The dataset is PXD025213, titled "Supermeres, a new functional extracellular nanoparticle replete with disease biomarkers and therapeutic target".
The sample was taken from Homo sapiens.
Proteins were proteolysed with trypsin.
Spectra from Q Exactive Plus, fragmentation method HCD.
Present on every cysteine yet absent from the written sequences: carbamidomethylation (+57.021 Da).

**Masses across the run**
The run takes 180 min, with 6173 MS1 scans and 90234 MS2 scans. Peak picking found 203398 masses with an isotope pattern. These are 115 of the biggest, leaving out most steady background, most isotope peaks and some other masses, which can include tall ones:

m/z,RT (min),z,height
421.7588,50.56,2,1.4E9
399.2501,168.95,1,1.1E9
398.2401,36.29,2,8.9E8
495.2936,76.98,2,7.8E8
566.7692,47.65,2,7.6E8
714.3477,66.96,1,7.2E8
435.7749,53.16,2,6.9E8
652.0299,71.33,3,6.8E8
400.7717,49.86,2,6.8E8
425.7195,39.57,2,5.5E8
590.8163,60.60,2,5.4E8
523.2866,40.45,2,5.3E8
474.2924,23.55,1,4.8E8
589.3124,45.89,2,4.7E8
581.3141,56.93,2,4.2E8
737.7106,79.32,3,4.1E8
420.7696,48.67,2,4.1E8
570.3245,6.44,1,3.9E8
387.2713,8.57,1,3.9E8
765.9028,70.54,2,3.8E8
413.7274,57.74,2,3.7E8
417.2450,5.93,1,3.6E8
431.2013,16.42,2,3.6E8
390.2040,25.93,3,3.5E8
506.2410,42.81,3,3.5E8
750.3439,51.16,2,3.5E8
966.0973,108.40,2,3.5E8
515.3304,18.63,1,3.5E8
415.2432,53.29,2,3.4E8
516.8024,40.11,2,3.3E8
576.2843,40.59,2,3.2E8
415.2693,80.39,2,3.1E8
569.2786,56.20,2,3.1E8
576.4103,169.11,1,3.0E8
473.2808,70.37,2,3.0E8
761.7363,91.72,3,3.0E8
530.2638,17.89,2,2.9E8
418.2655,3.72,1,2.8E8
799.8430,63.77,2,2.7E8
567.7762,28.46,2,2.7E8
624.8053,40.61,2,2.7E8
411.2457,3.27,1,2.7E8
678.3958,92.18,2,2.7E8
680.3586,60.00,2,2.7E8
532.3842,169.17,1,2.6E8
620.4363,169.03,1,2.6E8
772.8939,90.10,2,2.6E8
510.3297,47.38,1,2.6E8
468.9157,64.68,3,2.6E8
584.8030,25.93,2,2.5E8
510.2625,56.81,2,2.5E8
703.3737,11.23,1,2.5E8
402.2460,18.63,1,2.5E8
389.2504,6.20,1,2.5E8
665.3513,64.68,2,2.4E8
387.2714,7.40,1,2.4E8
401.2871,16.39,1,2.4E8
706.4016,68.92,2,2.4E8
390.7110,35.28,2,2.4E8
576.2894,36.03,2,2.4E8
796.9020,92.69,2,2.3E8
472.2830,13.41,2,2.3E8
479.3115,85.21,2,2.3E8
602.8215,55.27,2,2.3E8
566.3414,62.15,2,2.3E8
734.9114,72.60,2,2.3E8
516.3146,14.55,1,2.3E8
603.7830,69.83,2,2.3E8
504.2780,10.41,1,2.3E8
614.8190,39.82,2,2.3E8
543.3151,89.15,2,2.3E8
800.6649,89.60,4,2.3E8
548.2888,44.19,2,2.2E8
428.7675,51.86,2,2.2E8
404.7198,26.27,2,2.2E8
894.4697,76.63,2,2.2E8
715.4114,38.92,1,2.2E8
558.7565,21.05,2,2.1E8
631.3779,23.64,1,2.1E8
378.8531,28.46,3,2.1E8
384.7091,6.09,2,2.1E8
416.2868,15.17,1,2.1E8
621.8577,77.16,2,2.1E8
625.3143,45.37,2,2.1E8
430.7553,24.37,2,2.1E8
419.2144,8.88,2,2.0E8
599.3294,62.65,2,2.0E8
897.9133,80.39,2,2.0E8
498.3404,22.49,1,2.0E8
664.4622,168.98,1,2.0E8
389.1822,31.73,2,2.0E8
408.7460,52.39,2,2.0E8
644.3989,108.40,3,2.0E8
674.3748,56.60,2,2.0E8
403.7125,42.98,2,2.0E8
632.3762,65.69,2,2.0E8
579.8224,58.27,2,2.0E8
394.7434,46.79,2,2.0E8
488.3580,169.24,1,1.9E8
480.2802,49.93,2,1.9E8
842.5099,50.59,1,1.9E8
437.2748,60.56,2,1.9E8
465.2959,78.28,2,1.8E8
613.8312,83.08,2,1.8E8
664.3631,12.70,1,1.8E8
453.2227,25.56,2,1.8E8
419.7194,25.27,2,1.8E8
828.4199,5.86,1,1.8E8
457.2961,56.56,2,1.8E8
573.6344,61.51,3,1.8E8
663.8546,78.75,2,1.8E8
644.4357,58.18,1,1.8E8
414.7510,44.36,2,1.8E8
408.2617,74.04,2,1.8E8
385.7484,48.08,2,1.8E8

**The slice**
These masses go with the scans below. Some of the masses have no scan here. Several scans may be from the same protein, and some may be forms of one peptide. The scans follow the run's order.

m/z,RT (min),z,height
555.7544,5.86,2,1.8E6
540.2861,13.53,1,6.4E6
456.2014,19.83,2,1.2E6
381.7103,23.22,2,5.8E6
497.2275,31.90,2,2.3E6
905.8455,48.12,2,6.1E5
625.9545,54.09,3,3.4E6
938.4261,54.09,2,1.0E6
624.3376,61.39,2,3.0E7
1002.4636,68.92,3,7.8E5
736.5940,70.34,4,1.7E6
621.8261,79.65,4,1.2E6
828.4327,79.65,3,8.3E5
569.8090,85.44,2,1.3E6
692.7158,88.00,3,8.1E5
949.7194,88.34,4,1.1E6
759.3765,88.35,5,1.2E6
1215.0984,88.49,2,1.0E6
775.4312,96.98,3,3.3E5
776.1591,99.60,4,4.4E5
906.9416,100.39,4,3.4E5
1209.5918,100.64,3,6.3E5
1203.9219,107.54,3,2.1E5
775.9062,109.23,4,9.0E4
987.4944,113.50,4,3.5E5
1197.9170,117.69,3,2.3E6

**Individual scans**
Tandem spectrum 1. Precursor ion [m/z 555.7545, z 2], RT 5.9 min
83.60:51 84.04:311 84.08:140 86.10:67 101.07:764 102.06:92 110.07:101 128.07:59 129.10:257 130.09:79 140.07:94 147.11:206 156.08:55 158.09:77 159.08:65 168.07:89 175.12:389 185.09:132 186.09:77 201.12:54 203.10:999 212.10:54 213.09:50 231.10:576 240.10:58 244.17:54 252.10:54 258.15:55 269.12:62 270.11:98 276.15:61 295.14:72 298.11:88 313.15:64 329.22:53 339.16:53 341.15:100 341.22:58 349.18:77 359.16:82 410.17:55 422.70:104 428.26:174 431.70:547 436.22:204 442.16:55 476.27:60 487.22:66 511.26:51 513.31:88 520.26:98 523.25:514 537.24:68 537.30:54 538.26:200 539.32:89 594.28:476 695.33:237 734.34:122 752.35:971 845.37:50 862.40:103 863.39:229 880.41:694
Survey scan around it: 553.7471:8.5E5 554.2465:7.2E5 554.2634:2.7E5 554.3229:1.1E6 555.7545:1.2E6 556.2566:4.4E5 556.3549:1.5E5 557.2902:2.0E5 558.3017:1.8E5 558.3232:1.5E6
Best candidate: TEQGTASSSSR (high, 99%)
Source protein: a variant or close relative of Extracellular matrix organizing protein FRAS1 (FRAS1, Q86XX4)
Interpreted peaks: imm(E-H2O) at 84.04, imm(Q) at 101.07, imm(E) at 102.06, y1-NH3 at 158.09, GT internal at 159.08, y1 at 175.12, QG internal at 186.09, a2 at 203.10, b2-H2O at 213.09, b2 at 231.10, y7-H2O 2+ at 339.16, b3-H2O at 341.15, y3 at 349.18, b3 at 359.16, y9-H2O 2+ at 431.70, y4 at 436.22, y5 at 523.25, y6 at 594.28, y7 at 695.33, y8-H2O at 734.34, y8 at 752.35, y9-H2O at 862.40, y9-NH3 at 863.39, y9 at 880.41

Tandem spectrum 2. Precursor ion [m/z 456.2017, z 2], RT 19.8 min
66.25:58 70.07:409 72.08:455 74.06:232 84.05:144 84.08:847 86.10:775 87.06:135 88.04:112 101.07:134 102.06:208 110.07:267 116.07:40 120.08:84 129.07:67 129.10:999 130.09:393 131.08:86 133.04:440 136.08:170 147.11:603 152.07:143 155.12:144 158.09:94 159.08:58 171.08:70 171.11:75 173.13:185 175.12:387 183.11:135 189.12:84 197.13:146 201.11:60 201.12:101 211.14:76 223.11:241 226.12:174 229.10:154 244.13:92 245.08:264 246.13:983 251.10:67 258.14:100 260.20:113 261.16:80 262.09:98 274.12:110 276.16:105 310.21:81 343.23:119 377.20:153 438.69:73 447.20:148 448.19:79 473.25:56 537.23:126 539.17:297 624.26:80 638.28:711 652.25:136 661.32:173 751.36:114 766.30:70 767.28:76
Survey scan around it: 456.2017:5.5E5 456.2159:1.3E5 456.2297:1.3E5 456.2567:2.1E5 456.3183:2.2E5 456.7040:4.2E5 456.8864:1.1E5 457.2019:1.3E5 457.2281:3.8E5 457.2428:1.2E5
Best candidate: CLTCTEK (high, 99%)
Source protein: Extracellular matrix organizing protein FRAS1 (FRAS1, Q86XX4)
Interpreted peaks: imm(T) at 74.06, imm(E-H2O) at 84.05, imm(K-NH3) at 84.08, imm(L/I) at 86.10, imm(E) at 102.06, y1-H2O at 129.10, y1-NH3 at 130.09, a1 at 133.04, y1 at 147.11, a2 at 246.13, y2-H2O at 258.14, b2 at 274.12, y2 at 276.16, y3 at 377.20, p-H2O 2+ at 447.20, y4 at 537.23, y5 at 638.28, y6 at 751.36

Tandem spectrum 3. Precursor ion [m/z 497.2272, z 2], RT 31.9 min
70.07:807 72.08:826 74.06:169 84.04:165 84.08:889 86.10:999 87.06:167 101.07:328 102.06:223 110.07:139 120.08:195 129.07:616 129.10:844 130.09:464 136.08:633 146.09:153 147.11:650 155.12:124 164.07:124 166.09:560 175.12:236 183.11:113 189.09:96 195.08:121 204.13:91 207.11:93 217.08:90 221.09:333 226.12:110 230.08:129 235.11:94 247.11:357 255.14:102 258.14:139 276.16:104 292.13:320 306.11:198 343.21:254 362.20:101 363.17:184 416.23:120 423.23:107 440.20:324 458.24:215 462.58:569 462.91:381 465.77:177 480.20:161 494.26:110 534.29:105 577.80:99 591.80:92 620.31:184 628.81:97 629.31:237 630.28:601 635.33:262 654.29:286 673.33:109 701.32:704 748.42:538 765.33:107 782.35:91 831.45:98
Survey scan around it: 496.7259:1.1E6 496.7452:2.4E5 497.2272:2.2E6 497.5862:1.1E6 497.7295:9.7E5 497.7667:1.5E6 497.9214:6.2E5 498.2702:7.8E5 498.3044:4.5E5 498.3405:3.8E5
Best candidate: NPQCAFEK (high, 99%)
Source protein: Extracellular matrix organizing protein FRAS1 (FRAS1, Q86XX4)
Interpreted peaks: imm(P) at 70.07, imm(E-H2O) at 84.04, imm(K-NH3) at 84.08, a1 at 87.06, imm(Q) at 101.07, imm(E) at 102.06, imm(F) at 120.08, y1-H2O at 129.10, y1-NH3 at 130.09, y1 at 147.11, b2-NH3 at 195.08, y2-H2O at 258.14, y2 at 276.16, y3 at 423.23, y7 2+ at 440.20, y4 at 494.26, y5 at 654.29, y6-NH3 at 765.33, y6 at 782.35
Probably co-isolated: VM[Oxidation]LTTAGGTK [z=2] - b2 at 247.11, y4 at 362.20, y6 at 534.29, y7 at 635.33, y8 at 748.42

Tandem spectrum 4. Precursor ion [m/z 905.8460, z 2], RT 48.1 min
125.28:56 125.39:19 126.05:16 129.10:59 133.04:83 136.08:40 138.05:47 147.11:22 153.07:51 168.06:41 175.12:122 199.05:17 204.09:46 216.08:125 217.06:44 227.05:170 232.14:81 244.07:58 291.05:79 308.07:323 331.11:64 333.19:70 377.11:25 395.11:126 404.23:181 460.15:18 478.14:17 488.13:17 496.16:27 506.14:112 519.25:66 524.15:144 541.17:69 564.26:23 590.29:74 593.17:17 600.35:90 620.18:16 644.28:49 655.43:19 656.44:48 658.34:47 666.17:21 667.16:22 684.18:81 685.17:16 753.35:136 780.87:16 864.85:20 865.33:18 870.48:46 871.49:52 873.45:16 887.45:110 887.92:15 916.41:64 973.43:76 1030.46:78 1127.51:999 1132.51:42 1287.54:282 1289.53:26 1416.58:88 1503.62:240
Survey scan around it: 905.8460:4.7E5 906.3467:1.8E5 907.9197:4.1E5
Best candidate: CM[Oxidation]SECPGGYYADATGR (high, 99%)
Source protein: Extracellular matrix organizing protein FRAS1 (FRAS1, Q86XX4)
Interpreted peaks: a1 at 133.04, imm(Y) at 136.08, y1 at 175.12, y2 at 232.14, b2-CH4SO at 244.07, b2 at 308.07, b3-CH4SO at 331.11, y3 at 333.19, b3 at 395.11, y4 at 404.23, b4-CH4SO at 460.15, a4 at 496.16, b4-H2O at 506.14, y5 at 519.25, b4 at 524.15, y11 2+ at 564.26, y6 at 590.29, b5-CH4SO at 620.18, y12 2+ at 644.28, b5-H2O at 666.17, b5 at 684.18, y7 at 753.35, y8 at 916.41, y9 at 973.43, y10 at 1030.46, y11 at 1127.51, y12 at 1287.54, y13 at 1416.58, y14 at 1503.62

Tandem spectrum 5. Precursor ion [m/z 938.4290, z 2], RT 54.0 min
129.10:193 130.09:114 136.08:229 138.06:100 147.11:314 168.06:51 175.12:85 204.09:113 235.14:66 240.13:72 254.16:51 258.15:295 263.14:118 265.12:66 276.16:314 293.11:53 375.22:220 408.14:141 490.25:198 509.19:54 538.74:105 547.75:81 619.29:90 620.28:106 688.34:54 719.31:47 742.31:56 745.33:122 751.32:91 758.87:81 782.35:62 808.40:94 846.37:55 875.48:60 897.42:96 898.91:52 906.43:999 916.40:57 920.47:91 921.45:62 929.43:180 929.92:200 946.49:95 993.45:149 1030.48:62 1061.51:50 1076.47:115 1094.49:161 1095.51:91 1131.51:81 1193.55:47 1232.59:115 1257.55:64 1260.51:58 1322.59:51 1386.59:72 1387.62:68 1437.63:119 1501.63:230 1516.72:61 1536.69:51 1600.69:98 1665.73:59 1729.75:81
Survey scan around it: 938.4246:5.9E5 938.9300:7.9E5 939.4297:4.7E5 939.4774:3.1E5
Best candidate: RPM[Oxidation]ATGDTFTYEDVEK (high, 99%)
Source protein: Extracellular matrix organizing protein FRAS1 (FRAS1, Q86XX4)
Interpreted peaks: y1-H2O at 129.10, y1-NH3 at 130.09, imm(Y) at 136.08, y1 at 147.11, b2 at 254.16, y2-H2O at 258.15, TY internal at 265.12, y2 at 276.16, YE internal at 293.11, y3 at 375.22, YED internal at 408.14, y4 at 490.25, TYED internal at 509.19, b10-H2O 2+ at 538.74, b10 2+ at 547.75, y5 at 619.29, b11-H2O 2+ at 620.28, b13-H2O 2+ at 742.31, b7 at 745.33, b13 2+ at 751.32, y6 at 782.35, b8 at 846.37, p-CH4SO 2+ at 906.43, p-H2O 2+ at 929.43, p-NH3 2+ at 929.92, b9 at 993.45, y8 at 1030.48, b10-H2O at 1076.47, b10 at 1094.49, y9 at 1131.51, b11 at 1257.55, b12-CH4SO at 1322.59, b12 at 1386.59, b13-CH4SO at 1437.63, b13 at 1501.63, b14-CH4SO at 1536.69, b14 at 1600.69, b15-CH4SO at 1665.73, b15 at 1729.75

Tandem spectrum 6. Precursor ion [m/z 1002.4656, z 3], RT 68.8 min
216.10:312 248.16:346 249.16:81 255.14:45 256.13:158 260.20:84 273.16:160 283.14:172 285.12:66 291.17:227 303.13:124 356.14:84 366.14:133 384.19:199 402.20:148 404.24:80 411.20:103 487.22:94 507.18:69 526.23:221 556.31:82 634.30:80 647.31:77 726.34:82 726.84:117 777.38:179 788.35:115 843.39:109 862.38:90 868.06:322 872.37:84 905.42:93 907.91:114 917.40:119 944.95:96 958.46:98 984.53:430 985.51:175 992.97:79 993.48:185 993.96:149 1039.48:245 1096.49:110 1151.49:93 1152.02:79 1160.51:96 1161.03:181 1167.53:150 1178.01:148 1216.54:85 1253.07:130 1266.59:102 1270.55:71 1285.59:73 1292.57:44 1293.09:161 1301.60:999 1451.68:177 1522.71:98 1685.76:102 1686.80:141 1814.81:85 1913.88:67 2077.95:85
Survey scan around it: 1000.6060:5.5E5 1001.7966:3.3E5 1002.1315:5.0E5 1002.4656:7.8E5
Best candidate: VSSQPGQQDYVEYAGQVQFDEREDTK via the M+2 peak (high, 99%)
Source protein: a variant or close relative of Extracellular matrix organizing protein FRAS1 (FRAS1, Q86XX4)
Interpreted peaks: SQ internal at 216.10, y2 at 248.16, b3-H2O at 256.13, QPG internal at 283.14, SSQ-H2O internal at 285.12, SSQ internal at 303.13, b4-H2O at 384.19, b4 at 402.20, QPGQ internal at 411.20, PGQQD internal at 526.23, y12 2+ at 726.34, y12 2+ 13C at 726.84, y6 at 777.38, y14 2+ at 843.39, y15 2+ at 907.91, y8 at 1039.48, y18 2+ at 1096.49, y19-H2O 2+ at 1151.49, y19-NH3 2+ at 1152.02, y19 2+ at 1160.51, y9 at 1167.53, y21 2+ at 1253.07, y10 at 1266.59, y22-H2O 2+ at 1292.57, y22-NH3 2+ at 1293.09, y22 2+ at 1301.60, y12 at 1451.68, y13 at 1522.71, y14 at 1685.76, y15 at 1814.81, y16 at 1913.88

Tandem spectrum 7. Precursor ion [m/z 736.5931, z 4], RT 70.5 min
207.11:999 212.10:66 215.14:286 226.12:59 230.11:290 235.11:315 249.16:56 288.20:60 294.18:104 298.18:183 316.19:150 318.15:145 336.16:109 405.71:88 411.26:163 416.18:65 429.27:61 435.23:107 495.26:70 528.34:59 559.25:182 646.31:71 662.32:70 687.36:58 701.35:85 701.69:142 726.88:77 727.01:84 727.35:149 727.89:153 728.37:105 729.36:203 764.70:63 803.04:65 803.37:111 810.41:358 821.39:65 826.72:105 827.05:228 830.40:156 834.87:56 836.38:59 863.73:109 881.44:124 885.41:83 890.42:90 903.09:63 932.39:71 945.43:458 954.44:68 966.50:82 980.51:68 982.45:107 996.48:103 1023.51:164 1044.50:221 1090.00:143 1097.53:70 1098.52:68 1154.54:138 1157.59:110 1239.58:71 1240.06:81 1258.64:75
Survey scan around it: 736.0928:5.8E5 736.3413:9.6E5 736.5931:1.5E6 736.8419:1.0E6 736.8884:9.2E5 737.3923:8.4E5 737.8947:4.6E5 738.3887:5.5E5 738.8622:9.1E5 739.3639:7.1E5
Best candidate: SFTQADISQGHVEYSHGTGEPGGSFAFK via the M+2 peak (fairly high, 90%) or SFTQ[Deamidated]ADISQGHVEYSHGTGEPGGSFAFK via the M+1 peak (very low, 5%)
Source protein: a variant or close relative of Extracellular matrix organizing protein FRAS1 (FRAS1, Q86XX4)
Interpreted peaks, taking the likeliest candidate: a2 at 207.11, PGG internal at 212.10, TQ internal at 230.11, b2 at 235.11, y2 at 294.18, b3-H2O at 318.15, b3 at 336.16, y8 2+ at 405.71, TQAD internal at 416.18, y4-NH3 at 495.26, y13 2+ at 646.31, y21 3+ at 727.01, y22 3+ at 764.70, y23 3+ at 803.04, y23 3+ 13C at 803.37, y8 at 810.41, y24 3+ at 826.72, y24 3+ 13C at 827.05, y17 2+ at 885.41, y26 3+ at 903.09, y18-NH3 2+ at 945.43, y19 2+ at 982.45, y10 at 996.48, y21 2+ at 1090.00, y11 at 1097.53, y12 at 1154.54, y24 2+ at 1239.58

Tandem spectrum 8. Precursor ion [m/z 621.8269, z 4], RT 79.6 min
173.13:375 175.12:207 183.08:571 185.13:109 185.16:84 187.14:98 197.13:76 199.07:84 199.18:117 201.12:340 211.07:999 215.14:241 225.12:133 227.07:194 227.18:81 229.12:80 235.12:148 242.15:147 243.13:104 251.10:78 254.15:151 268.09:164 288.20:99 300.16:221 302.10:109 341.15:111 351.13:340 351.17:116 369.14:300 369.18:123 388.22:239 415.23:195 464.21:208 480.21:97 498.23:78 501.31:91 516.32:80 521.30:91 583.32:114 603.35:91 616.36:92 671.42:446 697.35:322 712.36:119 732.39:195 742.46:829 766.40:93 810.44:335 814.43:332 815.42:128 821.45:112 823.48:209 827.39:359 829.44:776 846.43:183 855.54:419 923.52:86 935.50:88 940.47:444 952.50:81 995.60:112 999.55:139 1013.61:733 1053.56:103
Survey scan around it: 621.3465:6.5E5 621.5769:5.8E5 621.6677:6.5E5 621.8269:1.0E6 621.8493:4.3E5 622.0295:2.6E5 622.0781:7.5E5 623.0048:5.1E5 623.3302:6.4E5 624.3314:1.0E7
Best candidate: EDGLTVIQPHSLSFINSEKPSGK via the M+1 peak (medium, 75%) or EDGLTVIQ[Deamidated]PHSLSFINSEKPSGK (very low, 15%)
Source protein: Extracellular matrix organizing protein FRAS1 (FRAS1, Q86XX4)
Interpreted peaks, taking the likeliest candidate: b2-H2O at 227.07, b3 at 302.10, y4 at 388.22, b5-H2O at 498.23, y5 at 516.32, y7 at 732.39, y15 2+ at 814.43, y8 at 846.43

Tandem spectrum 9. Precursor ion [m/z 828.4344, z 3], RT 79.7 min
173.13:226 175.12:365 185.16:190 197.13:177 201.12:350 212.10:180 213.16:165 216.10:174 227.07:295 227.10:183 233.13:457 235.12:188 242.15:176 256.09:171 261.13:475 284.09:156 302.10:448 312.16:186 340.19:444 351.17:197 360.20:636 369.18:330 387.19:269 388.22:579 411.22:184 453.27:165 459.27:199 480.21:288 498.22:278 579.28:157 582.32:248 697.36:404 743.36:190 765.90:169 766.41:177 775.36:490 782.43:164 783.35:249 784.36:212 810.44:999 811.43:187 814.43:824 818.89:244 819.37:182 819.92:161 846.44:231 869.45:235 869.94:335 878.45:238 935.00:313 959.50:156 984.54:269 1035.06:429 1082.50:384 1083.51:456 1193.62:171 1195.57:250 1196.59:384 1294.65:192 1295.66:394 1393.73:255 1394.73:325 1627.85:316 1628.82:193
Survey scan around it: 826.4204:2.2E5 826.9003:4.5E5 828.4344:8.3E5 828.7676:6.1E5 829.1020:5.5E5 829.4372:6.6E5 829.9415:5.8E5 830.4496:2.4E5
Best candidate: EDGLTVIQPHSLSFINSEKPSGK (high, 99%)
Source protein: Extracellular matrix organizing protein FRAS1 (FRAS1, Q86XX4)
Interpreted peaks: b2-H2O at 227.07, b3-H2O at 284.09, b3 at 302.10, DGLT internal at 387.19, y4 at 388.22, b5-H2O at 498.22, y14 2+ at 765.90, b15-H2O 2+ at 810.44, y15 2+ at 814.43, y8 at 846.44, y16-H2O 2+ at 869.45, y16-NH3 2+ at 869.94, y16 2+ at 878.45, y17 2+ at 935.00, y9 at 959.50, y18 2+ at 984.54, y19 2+ at 1035.06, y11 at 1193.62, y13 at 1393.73, y13 13C at 1394.73, y15 at 1627.85
Probably co-isolated: M[Oxidation]IVVLGEIGGTEEYK [z=2] - b2 at 261.13, b3 at 360.20, b4 at 459.27, y10 at 1082.50, y12 at 1294.65

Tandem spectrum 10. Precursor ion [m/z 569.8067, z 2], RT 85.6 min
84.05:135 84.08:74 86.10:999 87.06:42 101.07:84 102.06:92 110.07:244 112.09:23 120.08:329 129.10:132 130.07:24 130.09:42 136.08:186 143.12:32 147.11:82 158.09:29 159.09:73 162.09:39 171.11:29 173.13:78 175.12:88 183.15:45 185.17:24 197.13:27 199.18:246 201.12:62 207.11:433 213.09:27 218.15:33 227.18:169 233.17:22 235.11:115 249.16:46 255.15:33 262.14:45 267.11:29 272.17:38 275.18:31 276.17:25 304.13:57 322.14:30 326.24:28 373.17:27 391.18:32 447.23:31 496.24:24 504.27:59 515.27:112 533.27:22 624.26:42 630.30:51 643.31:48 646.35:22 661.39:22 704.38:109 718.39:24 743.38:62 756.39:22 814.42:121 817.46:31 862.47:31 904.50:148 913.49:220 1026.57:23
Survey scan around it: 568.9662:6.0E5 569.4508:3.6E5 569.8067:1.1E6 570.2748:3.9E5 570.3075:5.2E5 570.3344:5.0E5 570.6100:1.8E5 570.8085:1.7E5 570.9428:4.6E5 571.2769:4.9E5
Best candidate: SFSISILEDK (high, 99%)
Source protein: a variant or close relative of Extracellular matrix organizing protein FRAS1 (FRAS1, Q86XX4)
Interpreted peaks: imm(E-H2O) at 84.05, imm(K-NH3) at 84.08, imm(L/I) at 86.10, imm(E) at 102.06, imm(F) at 120.08, y1-H2O at 129.10, y1-NH3 at 130.09, y1 at 147.11, SI-CO internal at 173.13, IL-CO internal at 199.18, SI internal at 201.12, a2 at 207.11, IL internal at 227.18, b2 at 235.11, y2 at 262.14, b3-H2O at 304.13, b3 at 322.14, y3-H2O at 373.17, y3 at 391.18, y4 at 504.27, y6 at 704.38, y7 at 817.46, y8 at 904.50
Probably co-isolated: EHVEEISELFYDAK [z=3] - y2 at 218.15, b2 at 267.11, y4 at 496.24, b5 at 624.26, y5 at 643.31, y6 at 756.39

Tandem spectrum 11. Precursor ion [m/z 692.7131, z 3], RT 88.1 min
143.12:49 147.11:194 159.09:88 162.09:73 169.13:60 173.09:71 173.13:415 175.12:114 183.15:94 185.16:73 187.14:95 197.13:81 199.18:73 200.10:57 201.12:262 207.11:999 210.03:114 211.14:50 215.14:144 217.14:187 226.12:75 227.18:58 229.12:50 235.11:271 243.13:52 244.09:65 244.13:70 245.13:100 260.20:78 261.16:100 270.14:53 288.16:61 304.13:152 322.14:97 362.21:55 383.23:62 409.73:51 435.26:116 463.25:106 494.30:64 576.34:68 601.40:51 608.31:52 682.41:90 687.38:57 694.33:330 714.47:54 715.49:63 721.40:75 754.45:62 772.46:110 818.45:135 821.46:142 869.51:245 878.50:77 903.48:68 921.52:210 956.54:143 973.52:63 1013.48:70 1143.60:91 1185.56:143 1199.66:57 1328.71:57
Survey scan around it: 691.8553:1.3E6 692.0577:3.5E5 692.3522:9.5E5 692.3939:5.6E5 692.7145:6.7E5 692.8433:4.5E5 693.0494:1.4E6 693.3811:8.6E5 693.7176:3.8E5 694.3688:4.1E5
Against scan 10, this peptide measures about 937.52 Da heavier. Shared peaks include scan 10's b2, b3 and y1. Moved by the same mass: scan 10's y2 to 1199.66 (y11 here), y3 to 1328.71 (y12 here).
Best candidate: SFSISILEDKSPPVITTNK (high, 99%)
Source protein: a variant or close relative of Extracellular matrix organizing protein FRAS1 (FRAS1, Q86XX4)
Interpreted peaks: y1 at 147.11, PV-CO internal at 169.13, y3-NH3 2+ at 173.09, SI-CO internal at 173.13, IT-CO internal at 187.14, PV internal at 197.13, IL-CO internal at 199.18, SI internal at 201.12, a2 at 207.11, IT internal at 215.14, IL internal at 227.18, b2 at 235.11, y2-NH3 at 244.13, y2 at 261.16, SIS-H2O internal at 270.14, SIS internal at 288.16, b3-H2O at 304.13, b3 at 322.14, y3 at 362.21, y8 2+ at 435.26, y4 at 463.25, y5 at 576.34, y13 2+ at 721.40, y7-H2O at 754.45, y7 at 772.46, y15 2+ at 821.46, y8 at 869.51, y17 2+ at 921.52, y9 at 956.54, y11 at 1199.66, y12 at 1328.71

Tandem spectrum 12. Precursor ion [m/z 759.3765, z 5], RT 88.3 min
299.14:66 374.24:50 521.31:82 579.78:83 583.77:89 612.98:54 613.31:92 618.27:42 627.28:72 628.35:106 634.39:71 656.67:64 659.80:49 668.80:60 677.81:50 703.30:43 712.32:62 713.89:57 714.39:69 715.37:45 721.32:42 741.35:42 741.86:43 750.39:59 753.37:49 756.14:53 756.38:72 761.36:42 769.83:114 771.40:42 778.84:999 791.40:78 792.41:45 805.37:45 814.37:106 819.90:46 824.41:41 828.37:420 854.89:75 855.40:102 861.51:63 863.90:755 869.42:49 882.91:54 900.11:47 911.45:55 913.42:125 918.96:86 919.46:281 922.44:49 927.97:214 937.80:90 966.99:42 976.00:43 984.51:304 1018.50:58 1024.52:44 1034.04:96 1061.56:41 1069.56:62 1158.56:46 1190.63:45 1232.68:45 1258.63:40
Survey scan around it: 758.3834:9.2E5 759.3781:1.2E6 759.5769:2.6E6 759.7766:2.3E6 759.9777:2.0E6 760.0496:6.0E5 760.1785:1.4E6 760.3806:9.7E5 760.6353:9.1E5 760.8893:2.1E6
Best candidate: GLLHYAHDGSDSTSDVAVLQANDGHSFHNILFQVK (high, 99%)
Source protein: Extracellular matrix organizing protein FRAS1 (FRAS1, Q86XX4)
Interpreted peaks: y3 at 374.24, y4 at 521.31, b11 2+ at 583.77, b12-H2O 2+ at 618.27, b12 2+ at 627.28, y5 at 634.39, y17 3+ at 656.67, b13-H2O 2+ at 668.80, b13 2+ at 677.81, b14-H2O 2+ at 712.32, y12 2+ at 713.89, y12 2+ 13C at 714.39, b14 2+ at 721.32, b15-H2O 2+ at 769.83, y13 2+ at 771.40, b15 2+ at 778.84, b7 at 792.41, y14-NH3 2+ at 819.90, b16 2+ at 828.37, b17-H2O 2+ at 854.89, b17-H2O 2+ 13C at 855.40, y7 at 861.51, b17 2+ at 863.90, b18 2+ at 913.42, y16-H2O 2+ at 918.96, y16-NH3 2+ at 919.46, y16 2+ at 927.97, y17-NH3 2+ at 976.00, y17 2+ at 984.51, y18 2+ at 1034.04, y19 2+ at 1069.56, y10 at 1232.68

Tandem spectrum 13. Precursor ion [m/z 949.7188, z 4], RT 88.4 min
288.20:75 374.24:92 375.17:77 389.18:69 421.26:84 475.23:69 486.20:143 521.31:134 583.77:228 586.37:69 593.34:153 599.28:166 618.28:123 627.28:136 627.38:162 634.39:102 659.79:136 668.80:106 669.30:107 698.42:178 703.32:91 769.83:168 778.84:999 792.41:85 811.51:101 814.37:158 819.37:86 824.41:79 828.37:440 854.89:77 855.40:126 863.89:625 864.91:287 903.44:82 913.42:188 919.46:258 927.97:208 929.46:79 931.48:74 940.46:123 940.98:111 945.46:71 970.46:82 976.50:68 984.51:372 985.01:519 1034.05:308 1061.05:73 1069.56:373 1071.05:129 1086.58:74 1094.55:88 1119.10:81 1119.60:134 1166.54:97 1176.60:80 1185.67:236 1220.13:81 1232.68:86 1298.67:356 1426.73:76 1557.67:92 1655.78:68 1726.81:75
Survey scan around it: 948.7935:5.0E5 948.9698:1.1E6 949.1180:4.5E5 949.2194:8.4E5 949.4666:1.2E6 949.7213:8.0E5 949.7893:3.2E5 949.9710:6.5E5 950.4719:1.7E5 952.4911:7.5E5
Best candidate: GLLHYAHDGSDSTSDVAVLQANDGHSFHNILFQVK via the M+3 peak (fairly high, 90%)
Source protein: Extracellular matrix organizing protein FRAS1 (FRAS1, Q86XX4)
Interpreted peaks: y3 at 374.24, b4 at 421.26, y4 at 521.31, b11 2+ at 583.77, b12-H2O 2+ at 618.28, b12 2+ at 627.28, y5 at 634.39, b13-H2O 2+ at 668.80, b13-H2O 2+ 13C at 669.30, b15-H2O 2+ at 769.83, b15 2+ at 778.84, b7 at 792.41, b16-H2O 2+ at 819.37, b16 2+ at 828.37, b17-H2O 2+ at 854.89, b17 2+ at 863.89, b18 2+ at 913.42, y16-NH3 2+ at 919.46, y16 2+ at 927.97, y17 2+ at 984.51, y17 2+ 13C at 985.01, y18 2+ at 1034.05, y19-NH3 2+ at 1061.05, y19 2+ at 1069.56, y20 2+ at 1119.10, y20 2+ 13C at 1119.60, b11 at 1166.54, y21 2+ at 1176.60, y22 2+ at 1220.13, y10 at 1232.68, y12 at 1426.73

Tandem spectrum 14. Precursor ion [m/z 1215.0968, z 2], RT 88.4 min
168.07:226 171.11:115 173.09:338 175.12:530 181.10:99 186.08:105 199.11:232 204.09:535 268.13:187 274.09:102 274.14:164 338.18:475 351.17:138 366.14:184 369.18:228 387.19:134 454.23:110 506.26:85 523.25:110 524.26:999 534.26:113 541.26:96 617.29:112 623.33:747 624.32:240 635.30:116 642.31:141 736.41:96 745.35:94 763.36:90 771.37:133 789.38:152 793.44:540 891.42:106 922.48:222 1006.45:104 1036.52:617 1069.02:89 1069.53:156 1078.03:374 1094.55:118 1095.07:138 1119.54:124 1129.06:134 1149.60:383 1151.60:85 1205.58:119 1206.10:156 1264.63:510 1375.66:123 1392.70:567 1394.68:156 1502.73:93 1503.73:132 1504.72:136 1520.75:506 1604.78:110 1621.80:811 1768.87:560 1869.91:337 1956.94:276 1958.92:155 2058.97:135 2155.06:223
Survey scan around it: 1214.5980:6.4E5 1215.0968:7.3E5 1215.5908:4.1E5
Best candidate: TATPTSTFTQQDINEGIVWYR via the M+1 peak (high, 99%)
Source protein: Extracellular matrix organizing protein FRAS1 (FRAS1, Q86XX4)
Interpreted peaks: GI internal at 171.11, b2 at 173.09, y1 at 175.12, TP-H2O internal at 181.10, TP internal at 199.11, b3 at 274.14, y2 at 338.18, TPTS internal at 387.19, b5-H2O at 454.23, y3-H2O at 506.26, y3 at 524.26, PTSTF internal at 534.26, b6-H2O at 541.26, y4 at 623.33, PTSTFT internal at 635.30, b7-H2O at 642.31, y5 at 736.41, b8-H2O at 789.38, y6 at 793.44, y7 at 922.48, y8 at 1036.52, y18-H2O 2+ at 1069.02, y18-H2O 2+ 13C at 1069.53, y18 2+ at 1078.03, y19-H2O 2+ at 1119.54, y9 at 1149.60, p-H2O 2+ at 1205.58, y10 at 1264.63, y11 at 1392.70, y12-H2O at 1502.73, y12-NH3 at 1503.73, y12-NH3 13C at 1504.72, y12 at 1520.75, y13-NH3 at 1604.78, y13 at 1621.80, y14 at 1768.87, y15 at 1869.91, y16 at 1956.94, y18 at 2155.06

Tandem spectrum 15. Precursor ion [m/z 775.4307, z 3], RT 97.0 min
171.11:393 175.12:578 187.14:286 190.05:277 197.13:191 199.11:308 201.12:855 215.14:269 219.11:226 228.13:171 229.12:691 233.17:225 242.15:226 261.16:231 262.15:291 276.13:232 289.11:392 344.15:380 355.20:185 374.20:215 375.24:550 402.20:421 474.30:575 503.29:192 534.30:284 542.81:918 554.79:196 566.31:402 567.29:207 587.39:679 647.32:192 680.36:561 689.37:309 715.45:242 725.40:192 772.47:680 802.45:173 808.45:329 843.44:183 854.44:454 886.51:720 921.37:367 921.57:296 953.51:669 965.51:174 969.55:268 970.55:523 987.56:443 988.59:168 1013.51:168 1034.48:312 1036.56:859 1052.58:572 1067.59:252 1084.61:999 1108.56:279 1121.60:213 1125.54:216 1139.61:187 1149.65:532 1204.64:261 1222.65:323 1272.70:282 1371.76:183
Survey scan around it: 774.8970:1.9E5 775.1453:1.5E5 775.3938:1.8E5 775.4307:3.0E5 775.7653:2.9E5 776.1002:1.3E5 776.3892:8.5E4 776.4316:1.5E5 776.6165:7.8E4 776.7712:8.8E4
Best candidate: VEDLLFHVVSTPTNGQLVLSR (high, 99%)
Source protein: Extracellular matrix organizing protein FRAS1 (FRAS1, Q86XX4)
Interpreted peaks: TP-CO internal at 171.11, y1 at 175.12, TP internal at 199.11, a2 at 201.12, b2 at 229.12, QL internal at 242.15, y2 at 262.15, b3 at 344.15, y3 at 375.24, y4 at 474.30, y10-NH3 2+ at 534.30, y10 2+ at 542.81, y5 at 587.39, y6 at 715.45, y7 at 772.47, b7 at 854.44, y8 at 886.51, b8 at 953.51, y9-H2O at 969.55, y9 at 987.56, b9 at 1052.58, y10-NH3 at 1067.59, y10 at 1084.61, b10-H2O at 1121.60, b10 at 1139.61, b11-H2O at 1222.65, y12 at 1272.70, y13 at 1371.76

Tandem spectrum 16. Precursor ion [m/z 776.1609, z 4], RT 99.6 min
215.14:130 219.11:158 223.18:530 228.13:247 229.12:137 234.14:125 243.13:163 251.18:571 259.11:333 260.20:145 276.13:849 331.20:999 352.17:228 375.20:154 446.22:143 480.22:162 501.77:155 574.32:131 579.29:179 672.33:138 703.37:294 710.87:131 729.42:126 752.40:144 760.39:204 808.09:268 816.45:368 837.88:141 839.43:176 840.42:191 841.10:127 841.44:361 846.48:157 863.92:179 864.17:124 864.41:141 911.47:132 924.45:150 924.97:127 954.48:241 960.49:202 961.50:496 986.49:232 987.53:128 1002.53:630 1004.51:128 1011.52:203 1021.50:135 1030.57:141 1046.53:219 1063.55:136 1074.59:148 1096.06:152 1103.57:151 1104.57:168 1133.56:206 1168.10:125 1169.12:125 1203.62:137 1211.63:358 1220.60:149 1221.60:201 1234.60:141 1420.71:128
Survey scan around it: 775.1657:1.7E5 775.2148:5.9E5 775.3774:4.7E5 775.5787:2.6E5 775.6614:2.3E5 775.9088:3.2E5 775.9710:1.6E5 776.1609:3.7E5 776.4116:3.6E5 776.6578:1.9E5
Best candidate: no peptide assigned

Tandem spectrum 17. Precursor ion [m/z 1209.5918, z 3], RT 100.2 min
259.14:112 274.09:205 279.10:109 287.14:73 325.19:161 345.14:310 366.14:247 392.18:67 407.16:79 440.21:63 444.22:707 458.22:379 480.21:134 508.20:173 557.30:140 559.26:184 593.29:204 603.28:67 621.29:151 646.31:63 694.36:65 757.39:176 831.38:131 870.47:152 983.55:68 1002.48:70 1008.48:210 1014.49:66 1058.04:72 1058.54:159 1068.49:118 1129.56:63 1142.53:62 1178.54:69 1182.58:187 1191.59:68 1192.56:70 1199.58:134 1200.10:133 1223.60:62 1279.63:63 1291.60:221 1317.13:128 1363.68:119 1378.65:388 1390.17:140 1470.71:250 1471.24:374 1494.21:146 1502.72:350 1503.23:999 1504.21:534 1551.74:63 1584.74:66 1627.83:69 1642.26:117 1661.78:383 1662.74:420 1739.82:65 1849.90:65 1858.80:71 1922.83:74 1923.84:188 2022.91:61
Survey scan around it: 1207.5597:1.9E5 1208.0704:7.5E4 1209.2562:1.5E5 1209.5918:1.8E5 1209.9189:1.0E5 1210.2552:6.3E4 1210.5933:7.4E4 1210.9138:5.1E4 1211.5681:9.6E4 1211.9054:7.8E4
Best candidate: ITQDYPQFGEVVLLVN[Deamidated]M[Oxidation]PADSPADEGQHLPDGR via the M+1 peak (low, 45%) or ITQDYPQFGEVVLLVNM[Oxidation]PADSPADEGQHLPDGR via the M+2 peak (low, 40%) or ITQDYPQ[Deamidated]FGEVVLLVNM[Oxidation]PADSPADEGQHLPDGR via the M+1 peak (very low, 5%)
Source protein: Extracellular matrix organizing protein FRAS1 (FRAS1, Q86XX4)
Interpreted peaks, taking the likeliest candidate: DY internal at 279.10, b3-H2O at 325.19, TQD internal at 345.14, QDY internal at 407.16, b4-H2O at 440.21, y4 at 444.22, b4 at 458.22, TQDY internal at 508.20, y5 at 557.30, a5 at 593.29, b5-H2O at 603.28, b5 at 621.29, y12 2+ at 646.31, y6 at 694.36, y16 2+ at 831.38, y9 at 1008.48, y20 2+ at 1068.49, y24-H2O 2+ at 1279.63, y12 at 1291.60, y25 2+ at 1317.13, y13 at 1378.65, y28-H2O 2+ at 1494.21, y28 2+ at 1503.23, y29 2+ at 1584.74, y30 2+ at 1642.26, y16 at 1661.78, y18 at 1923.84, y19 at 2022.91

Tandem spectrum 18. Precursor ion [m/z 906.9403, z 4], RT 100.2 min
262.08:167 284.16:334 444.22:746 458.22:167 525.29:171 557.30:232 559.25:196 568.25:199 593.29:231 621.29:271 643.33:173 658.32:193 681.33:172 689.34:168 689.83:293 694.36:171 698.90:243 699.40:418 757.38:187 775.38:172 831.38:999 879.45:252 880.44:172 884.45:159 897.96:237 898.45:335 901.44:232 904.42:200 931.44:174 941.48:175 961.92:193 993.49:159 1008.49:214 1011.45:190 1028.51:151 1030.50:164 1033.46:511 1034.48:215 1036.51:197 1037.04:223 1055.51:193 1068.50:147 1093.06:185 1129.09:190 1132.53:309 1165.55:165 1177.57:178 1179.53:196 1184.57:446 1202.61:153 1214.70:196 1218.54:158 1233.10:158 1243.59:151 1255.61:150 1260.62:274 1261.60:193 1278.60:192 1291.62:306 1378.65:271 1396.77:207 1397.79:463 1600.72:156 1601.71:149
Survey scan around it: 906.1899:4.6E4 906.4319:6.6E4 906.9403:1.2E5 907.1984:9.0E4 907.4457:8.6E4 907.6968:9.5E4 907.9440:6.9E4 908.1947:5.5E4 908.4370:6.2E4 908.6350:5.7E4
Best candidate: ITQDYPQFGEVVLLVNM[Oxidation]PADSPADEGQHLPDGR (fairly high, 90%)
Source protein: Extracellular matrix organizing protein FRAS1 (FRAS1, Q86XX4)
Interpreted peaks: y4 at 444.22, b4 at 458.22, y5 at 557.30, PQFGE internal at 559.25, b5 at 621.29, PQFGEV internal at 658.32, y13 2+ at 689.83, y6 at 694.36, y16 2+ at 831.38, y8 at 879.45, y18 2+ at 961.92, y9 at 1008.49, y19 2+ at 1011.45, b9-NH3 at 1033.46, y22-NH3 2+ at 1165.55, b10 at 1179.53, b11 at 1278.60, y12 at 1291.62, y13 at 1378.65

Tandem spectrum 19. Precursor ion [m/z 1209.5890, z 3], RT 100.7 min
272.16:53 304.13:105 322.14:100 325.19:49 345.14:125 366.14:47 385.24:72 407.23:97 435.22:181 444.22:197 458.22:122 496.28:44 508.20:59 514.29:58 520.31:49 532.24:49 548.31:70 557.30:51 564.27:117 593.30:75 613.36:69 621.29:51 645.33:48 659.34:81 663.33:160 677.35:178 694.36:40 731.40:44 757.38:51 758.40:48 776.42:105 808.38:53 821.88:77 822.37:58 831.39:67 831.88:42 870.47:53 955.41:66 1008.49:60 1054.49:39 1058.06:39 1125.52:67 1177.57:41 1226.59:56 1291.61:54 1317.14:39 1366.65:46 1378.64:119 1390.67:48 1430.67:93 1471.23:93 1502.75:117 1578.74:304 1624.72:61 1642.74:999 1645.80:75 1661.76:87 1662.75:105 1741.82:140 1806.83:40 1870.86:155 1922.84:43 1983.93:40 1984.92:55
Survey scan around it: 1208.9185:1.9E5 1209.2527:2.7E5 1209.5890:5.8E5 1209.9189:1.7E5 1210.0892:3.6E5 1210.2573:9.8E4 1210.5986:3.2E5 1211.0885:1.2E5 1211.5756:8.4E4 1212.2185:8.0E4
Best candidate: ITQDYPQFGEVVLLVNM[Oxidation]PADSPADEGQHLPDGR via the M+2 peak (medium, 75%) or ITQDYPQFGEVVLLVN[Deamidated]M[Oxidation]PADSPADEGQHLPDGR via the M+1 peak (very low, 10%)
Source protein: Extracellular matrix organizing protein FRAS1 (FRAS1, Q86XX4)
Interpreted peaks, taking the likeliest candidate: b3-H2O at 325.19, y4 at 444.22, b4 at 458.22, y5 at 557.30, a5 at 593.30, b5 at 621.29, y6 at 694.36, y16-H2O 2+ at 822.37, y16 2+ at 831.39, y9 at 1008.49, y12 at 1291.61, y13 at 1378.64, y28 2+ at 1502.75, y16 at 1661.76, y16 13C at 1662.75, y18 at 1922.84

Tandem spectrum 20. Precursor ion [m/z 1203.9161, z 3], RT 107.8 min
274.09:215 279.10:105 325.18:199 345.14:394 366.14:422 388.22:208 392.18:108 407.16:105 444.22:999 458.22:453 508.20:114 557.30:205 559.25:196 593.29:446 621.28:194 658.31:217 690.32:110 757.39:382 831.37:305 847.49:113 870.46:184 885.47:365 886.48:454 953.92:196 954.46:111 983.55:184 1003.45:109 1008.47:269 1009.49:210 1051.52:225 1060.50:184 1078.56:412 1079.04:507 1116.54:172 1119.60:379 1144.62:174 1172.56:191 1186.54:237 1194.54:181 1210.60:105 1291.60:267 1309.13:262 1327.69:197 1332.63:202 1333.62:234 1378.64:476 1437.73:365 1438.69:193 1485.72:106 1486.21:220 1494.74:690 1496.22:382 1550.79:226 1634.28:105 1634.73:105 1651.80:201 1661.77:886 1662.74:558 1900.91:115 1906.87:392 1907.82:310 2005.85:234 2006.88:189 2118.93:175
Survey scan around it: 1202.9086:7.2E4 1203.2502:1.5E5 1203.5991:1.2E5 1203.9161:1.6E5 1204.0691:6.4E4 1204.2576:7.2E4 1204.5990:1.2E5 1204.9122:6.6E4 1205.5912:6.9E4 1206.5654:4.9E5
Best candidate: ITQDYPQFGEVVLLVNMPADSPADEGQHLPDGR via the M+1 peak (low, 55%) or ITQDYPQFGEVVLLVN[Deamidated]MPADSPADEGQHLPDGR (very low, 20%)
Source protein: Extracellular matrix organizing protein FRAS1 (FRAS1, Q86XX4), if the peptide is right
Interpreted peaks, taking the likeliest candidate: b3-H2O at 325.18, TQD internal at 345.14, QDY internal at 407.16, y4 at 444.22, b4 at 458.22, TQDY internal at 508.20, y5 at 557.30, PQFGE internal at 559.25, a5 at 593.29, b5 at 621.28, PQFGEV internal at 658.31, y16 2+ at 831.37, y18 2+ at 953.92, y19 2+ at 1003.45, y9 at 1008.47, y21 2+ at 1116.54, y11 at 1194.54, y12 at 1291.60, y13 at 1378.64, y28-H2O 2+ at 1485.72, y28-NH3 2+ at 1486.21, y28 2+ at 1494.74, y16 at 1661.77, y18 at 1906.87

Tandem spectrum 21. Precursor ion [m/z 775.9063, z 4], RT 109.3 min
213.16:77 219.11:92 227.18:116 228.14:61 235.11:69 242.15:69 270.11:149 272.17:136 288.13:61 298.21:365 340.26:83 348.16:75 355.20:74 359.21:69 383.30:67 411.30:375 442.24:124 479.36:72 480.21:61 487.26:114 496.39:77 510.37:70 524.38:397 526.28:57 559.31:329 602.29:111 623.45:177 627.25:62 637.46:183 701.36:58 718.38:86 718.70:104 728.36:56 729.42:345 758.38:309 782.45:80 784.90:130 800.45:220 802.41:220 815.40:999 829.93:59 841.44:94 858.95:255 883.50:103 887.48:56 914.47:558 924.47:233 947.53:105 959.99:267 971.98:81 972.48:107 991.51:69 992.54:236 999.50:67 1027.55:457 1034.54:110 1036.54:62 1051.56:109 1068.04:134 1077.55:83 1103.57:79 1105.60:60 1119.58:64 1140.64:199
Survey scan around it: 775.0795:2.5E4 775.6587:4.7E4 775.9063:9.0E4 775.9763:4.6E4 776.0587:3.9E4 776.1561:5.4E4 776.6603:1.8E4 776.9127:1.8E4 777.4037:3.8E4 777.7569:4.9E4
Best candidate: VM[Oxidation]YRPPPAAPHLQELMAFSFAGLPESVK via the M+1 peak (fairly high, 90%)
Source protein: Extracellular matrix organizing protein FRAS1 (FRAS1, Q86XX4)
Interpreted peaks: a2 at 219.11, AGL internal at 242.15, y5 at 559.31, y7 at 729.42, y8 at 800.45, b14 2+ at 802.41, b15 2+ at 858.95, b16 2+ at 924.47, y9 at 947.53, b17 2+ at 959.99, b9 at 999.50, b19-H2O 2+ at 1068.04

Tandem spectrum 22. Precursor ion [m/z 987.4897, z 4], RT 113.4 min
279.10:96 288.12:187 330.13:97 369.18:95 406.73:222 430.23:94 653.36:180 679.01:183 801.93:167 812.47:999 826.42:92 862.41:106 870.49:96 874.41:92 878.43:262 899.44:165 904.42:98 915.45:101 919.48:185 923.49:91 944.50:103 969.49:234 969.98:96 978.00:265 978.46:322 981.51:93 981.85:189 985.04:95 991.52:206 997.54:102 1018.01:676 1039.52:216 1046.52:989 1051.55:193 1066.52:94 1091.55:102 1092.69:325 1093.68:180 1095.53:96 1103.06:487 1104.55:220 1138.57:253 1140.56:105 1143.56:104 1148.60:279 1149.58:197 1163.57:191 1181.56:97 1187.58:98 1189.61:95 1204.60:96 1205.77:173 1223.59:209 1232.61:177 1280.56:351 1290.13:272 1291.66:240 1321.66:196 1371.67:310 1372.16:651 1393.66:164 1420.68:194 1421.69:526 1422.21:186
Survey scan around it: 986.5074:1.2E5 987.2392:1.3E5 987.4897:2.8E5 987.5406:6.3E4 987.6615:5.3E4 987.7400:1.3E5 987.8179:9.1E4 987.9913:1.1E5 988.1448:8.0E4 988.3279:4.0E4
Best candidate: GISEAGFLDDVVYDSTALGPGYDRPFQFDPSVREPK via the M+2 peak (fairly high, 90%)
Source protein: a variant or close relative of Extracellular matrix organizing protein FRAS1 (FRAS1, Q86XX4)
Interpreted peaks: YD internal at 279.10, SEA internal at 288.12, DDV internal at 330.13, b4-H2O at 369.18, y7 2+ at 406.73, y17 3+ at 679.01, y13 2+ at 801.93, y7 at 812.47, y16 2+ at 969.49, y17 2+ at 1018.01, y18 2+ at 1046.52, y19 2+ at 1103.06, y20 2+ at 1138.57, y22-H2O 2+ at 1223.59, y22 2+ at 1232.61, y23 2+ at 1290.13, y24 2+ at 1371.67, b26 2+ at 1372.16

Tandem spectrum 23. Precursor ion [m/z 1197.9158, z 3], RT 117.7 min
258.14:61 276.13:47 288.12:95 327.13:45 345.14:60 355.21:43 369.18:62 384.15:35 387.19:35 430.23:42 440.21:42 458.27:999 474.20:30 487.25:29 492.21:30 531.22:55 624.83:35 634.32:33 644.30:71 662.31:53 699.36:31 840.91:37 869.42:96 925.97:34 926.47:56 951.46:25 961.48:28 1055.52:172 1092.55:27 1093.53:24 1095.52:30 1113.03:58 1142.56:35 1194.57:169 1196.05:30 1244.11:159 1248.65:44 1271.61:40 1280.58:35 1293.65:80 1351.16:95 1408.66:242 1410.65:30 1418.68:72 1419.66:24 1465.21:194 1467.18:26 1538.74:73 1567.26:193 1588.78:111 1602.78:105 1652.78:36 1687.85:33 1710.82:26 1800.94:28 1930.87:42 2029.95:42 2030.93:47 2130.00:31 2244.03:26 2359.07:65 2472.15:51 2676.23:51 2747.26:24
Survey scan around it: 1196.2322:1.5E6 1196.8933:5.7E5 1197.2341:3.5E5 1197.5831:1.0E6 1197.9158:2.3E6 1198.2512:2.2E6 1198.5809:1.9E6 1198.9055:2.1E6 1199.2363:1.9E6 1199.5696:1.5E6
Best candidate: GISEAGFLDDVVYDSTALGPGYDRPFQFDPSVR via the M+1 peak (high, 99%)
Source protein: a variant or close relative of Extracellular matrix organizing protein FRAS1 (FRAS1, Q86XX4)
Interpreted peaks: b3 at 258.14, FQ internal at 276.13, SEA internal at 288.12, SEAG internal at 345.14, b4-H2O at 369.18, b4 at 387.19, b5-H2O at 440.21, y4 at 458.27, y10 2+ at 624.83, a7 at 634.32, b7-H2O at 644.30, b7 at 662.31, y14 2+ at 840.91, y15 2+ at 869.42, y16 2+ at 925.97, y16 2+ 13C at 926.47, y17 2+ at 961.48, y19 2+ at 1055.52, y9 at 1092.55, y20 2+ at 1113.03, y21 2+ at 1194.57, y22 2+ at 1244.11, y10 at 1248.65, y23 2+ at 1293.65, y24 2+ at 1351.16, y25 2+ at 1408.66, y26 2+ at 1465.21, y27 2+ at 1538.74, y29 2+ at 1602.78, y31 2+ at 1710.82

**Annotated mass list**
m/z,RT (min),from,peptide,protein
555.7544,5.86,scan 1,TEQGTASSSSR,a variant or close relative of FRAS1
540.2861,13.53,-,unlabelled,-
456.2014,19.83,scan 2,CLTCTEK,FRAS1
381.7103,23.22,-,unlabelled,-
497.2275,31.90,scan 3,NPQCAFEK,FRAS1
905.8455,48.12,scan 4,CM[Oxidation]SECPGGYYADATGR,FRAS1
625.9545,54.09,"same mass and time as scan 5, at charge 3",RPM[Oxidation]ATGDTFTYEDVEK,FRAS1
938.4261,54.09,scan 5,RPM[Oxidation]ATGDTFTYEDVEK,FRAS1
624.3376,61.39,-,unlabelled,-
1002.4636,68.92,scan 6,VSSQPGQQDYVEYAGQVQFDEREDTK via the M+2 peak,a variant or close relative of FRAS1
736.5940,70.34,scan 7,SFTQADISQGHVEYSHGTGEPGGSFAFK via the M+2 peak,a variant or close relative of FRAS1
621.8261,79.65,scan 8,EDGLTVIQPHSLSFINSEKPSGK via the M+1 peak (uncertain),FRAS1
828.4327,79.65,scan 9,EDGLTVIQPHSLSFINSEKPSGK,FRAS1
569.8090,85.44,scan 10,SFSISILEDK,a variant or close relative of FRAS1
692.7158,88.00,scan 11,SFSISILEDKSPPVITTNK,a variant or close relative of FRAS1
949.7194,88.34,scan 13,GLLHYAHDGSDSTSDVAVLQANDGHSFHNILFQVK via the M+3 peak,FRAS1
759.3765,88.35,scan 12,GLLHYAHDGSDSTSDVAVLQANDGHSFHNILFQVK,FRAS1
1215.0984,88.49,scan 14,TATPTSTFTQQDINEGIVWYR via the M+1 peak,FRAS1
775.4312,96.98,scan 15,VEDLLFHVVSTPTNGQLVLSR,FRAS1
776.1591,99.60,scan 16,unlabelled,-
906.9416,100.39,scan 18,ITQDYPQFGEVVLLVNM[Oxidation]PADSPADEGQHLPDGR,FRAS1
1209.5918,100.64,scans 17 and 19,ITQDYPQFGEVVLLVNM[Oxidation]PADSPADEGQHLPDGR via the M+2 peak (uncertain),FRAS1
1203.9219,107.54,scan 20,ITQDYPQFGEVVLLVNMPADSPADEGQHLPDGR via the M+1 peak (uncertain),"FRAS1, if the peptide is right"
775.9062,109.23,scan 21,VM[Oxidation]YRPPPAAPHLQELMAFSFAGLPESVK via the M+1 peak,FRAS1
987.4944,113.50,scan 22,GISEAGFLDDVVYDSTALGPGYDRPFQFDPSVREPK via the M+2 peak,a variant or close relative of FRAS1
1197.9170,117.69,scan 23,GISEAGFLDDVVYDSTALGPGYDRPFQFDPSVR via the M+1 peak,a variant or close relative of FRAS1

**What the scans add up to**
- Scans 1, 2, 3, 4, 5, 6, 7, 8, 9, 10, 11, 12, 13, 14, 15, 17, 18, 19, 21, 22 and 23: 17 peptides of Extracellular matrix organizing protein FRAS1 (FRAS1, Q86XX4) or of its close relatives. Scan 20 may belong here too.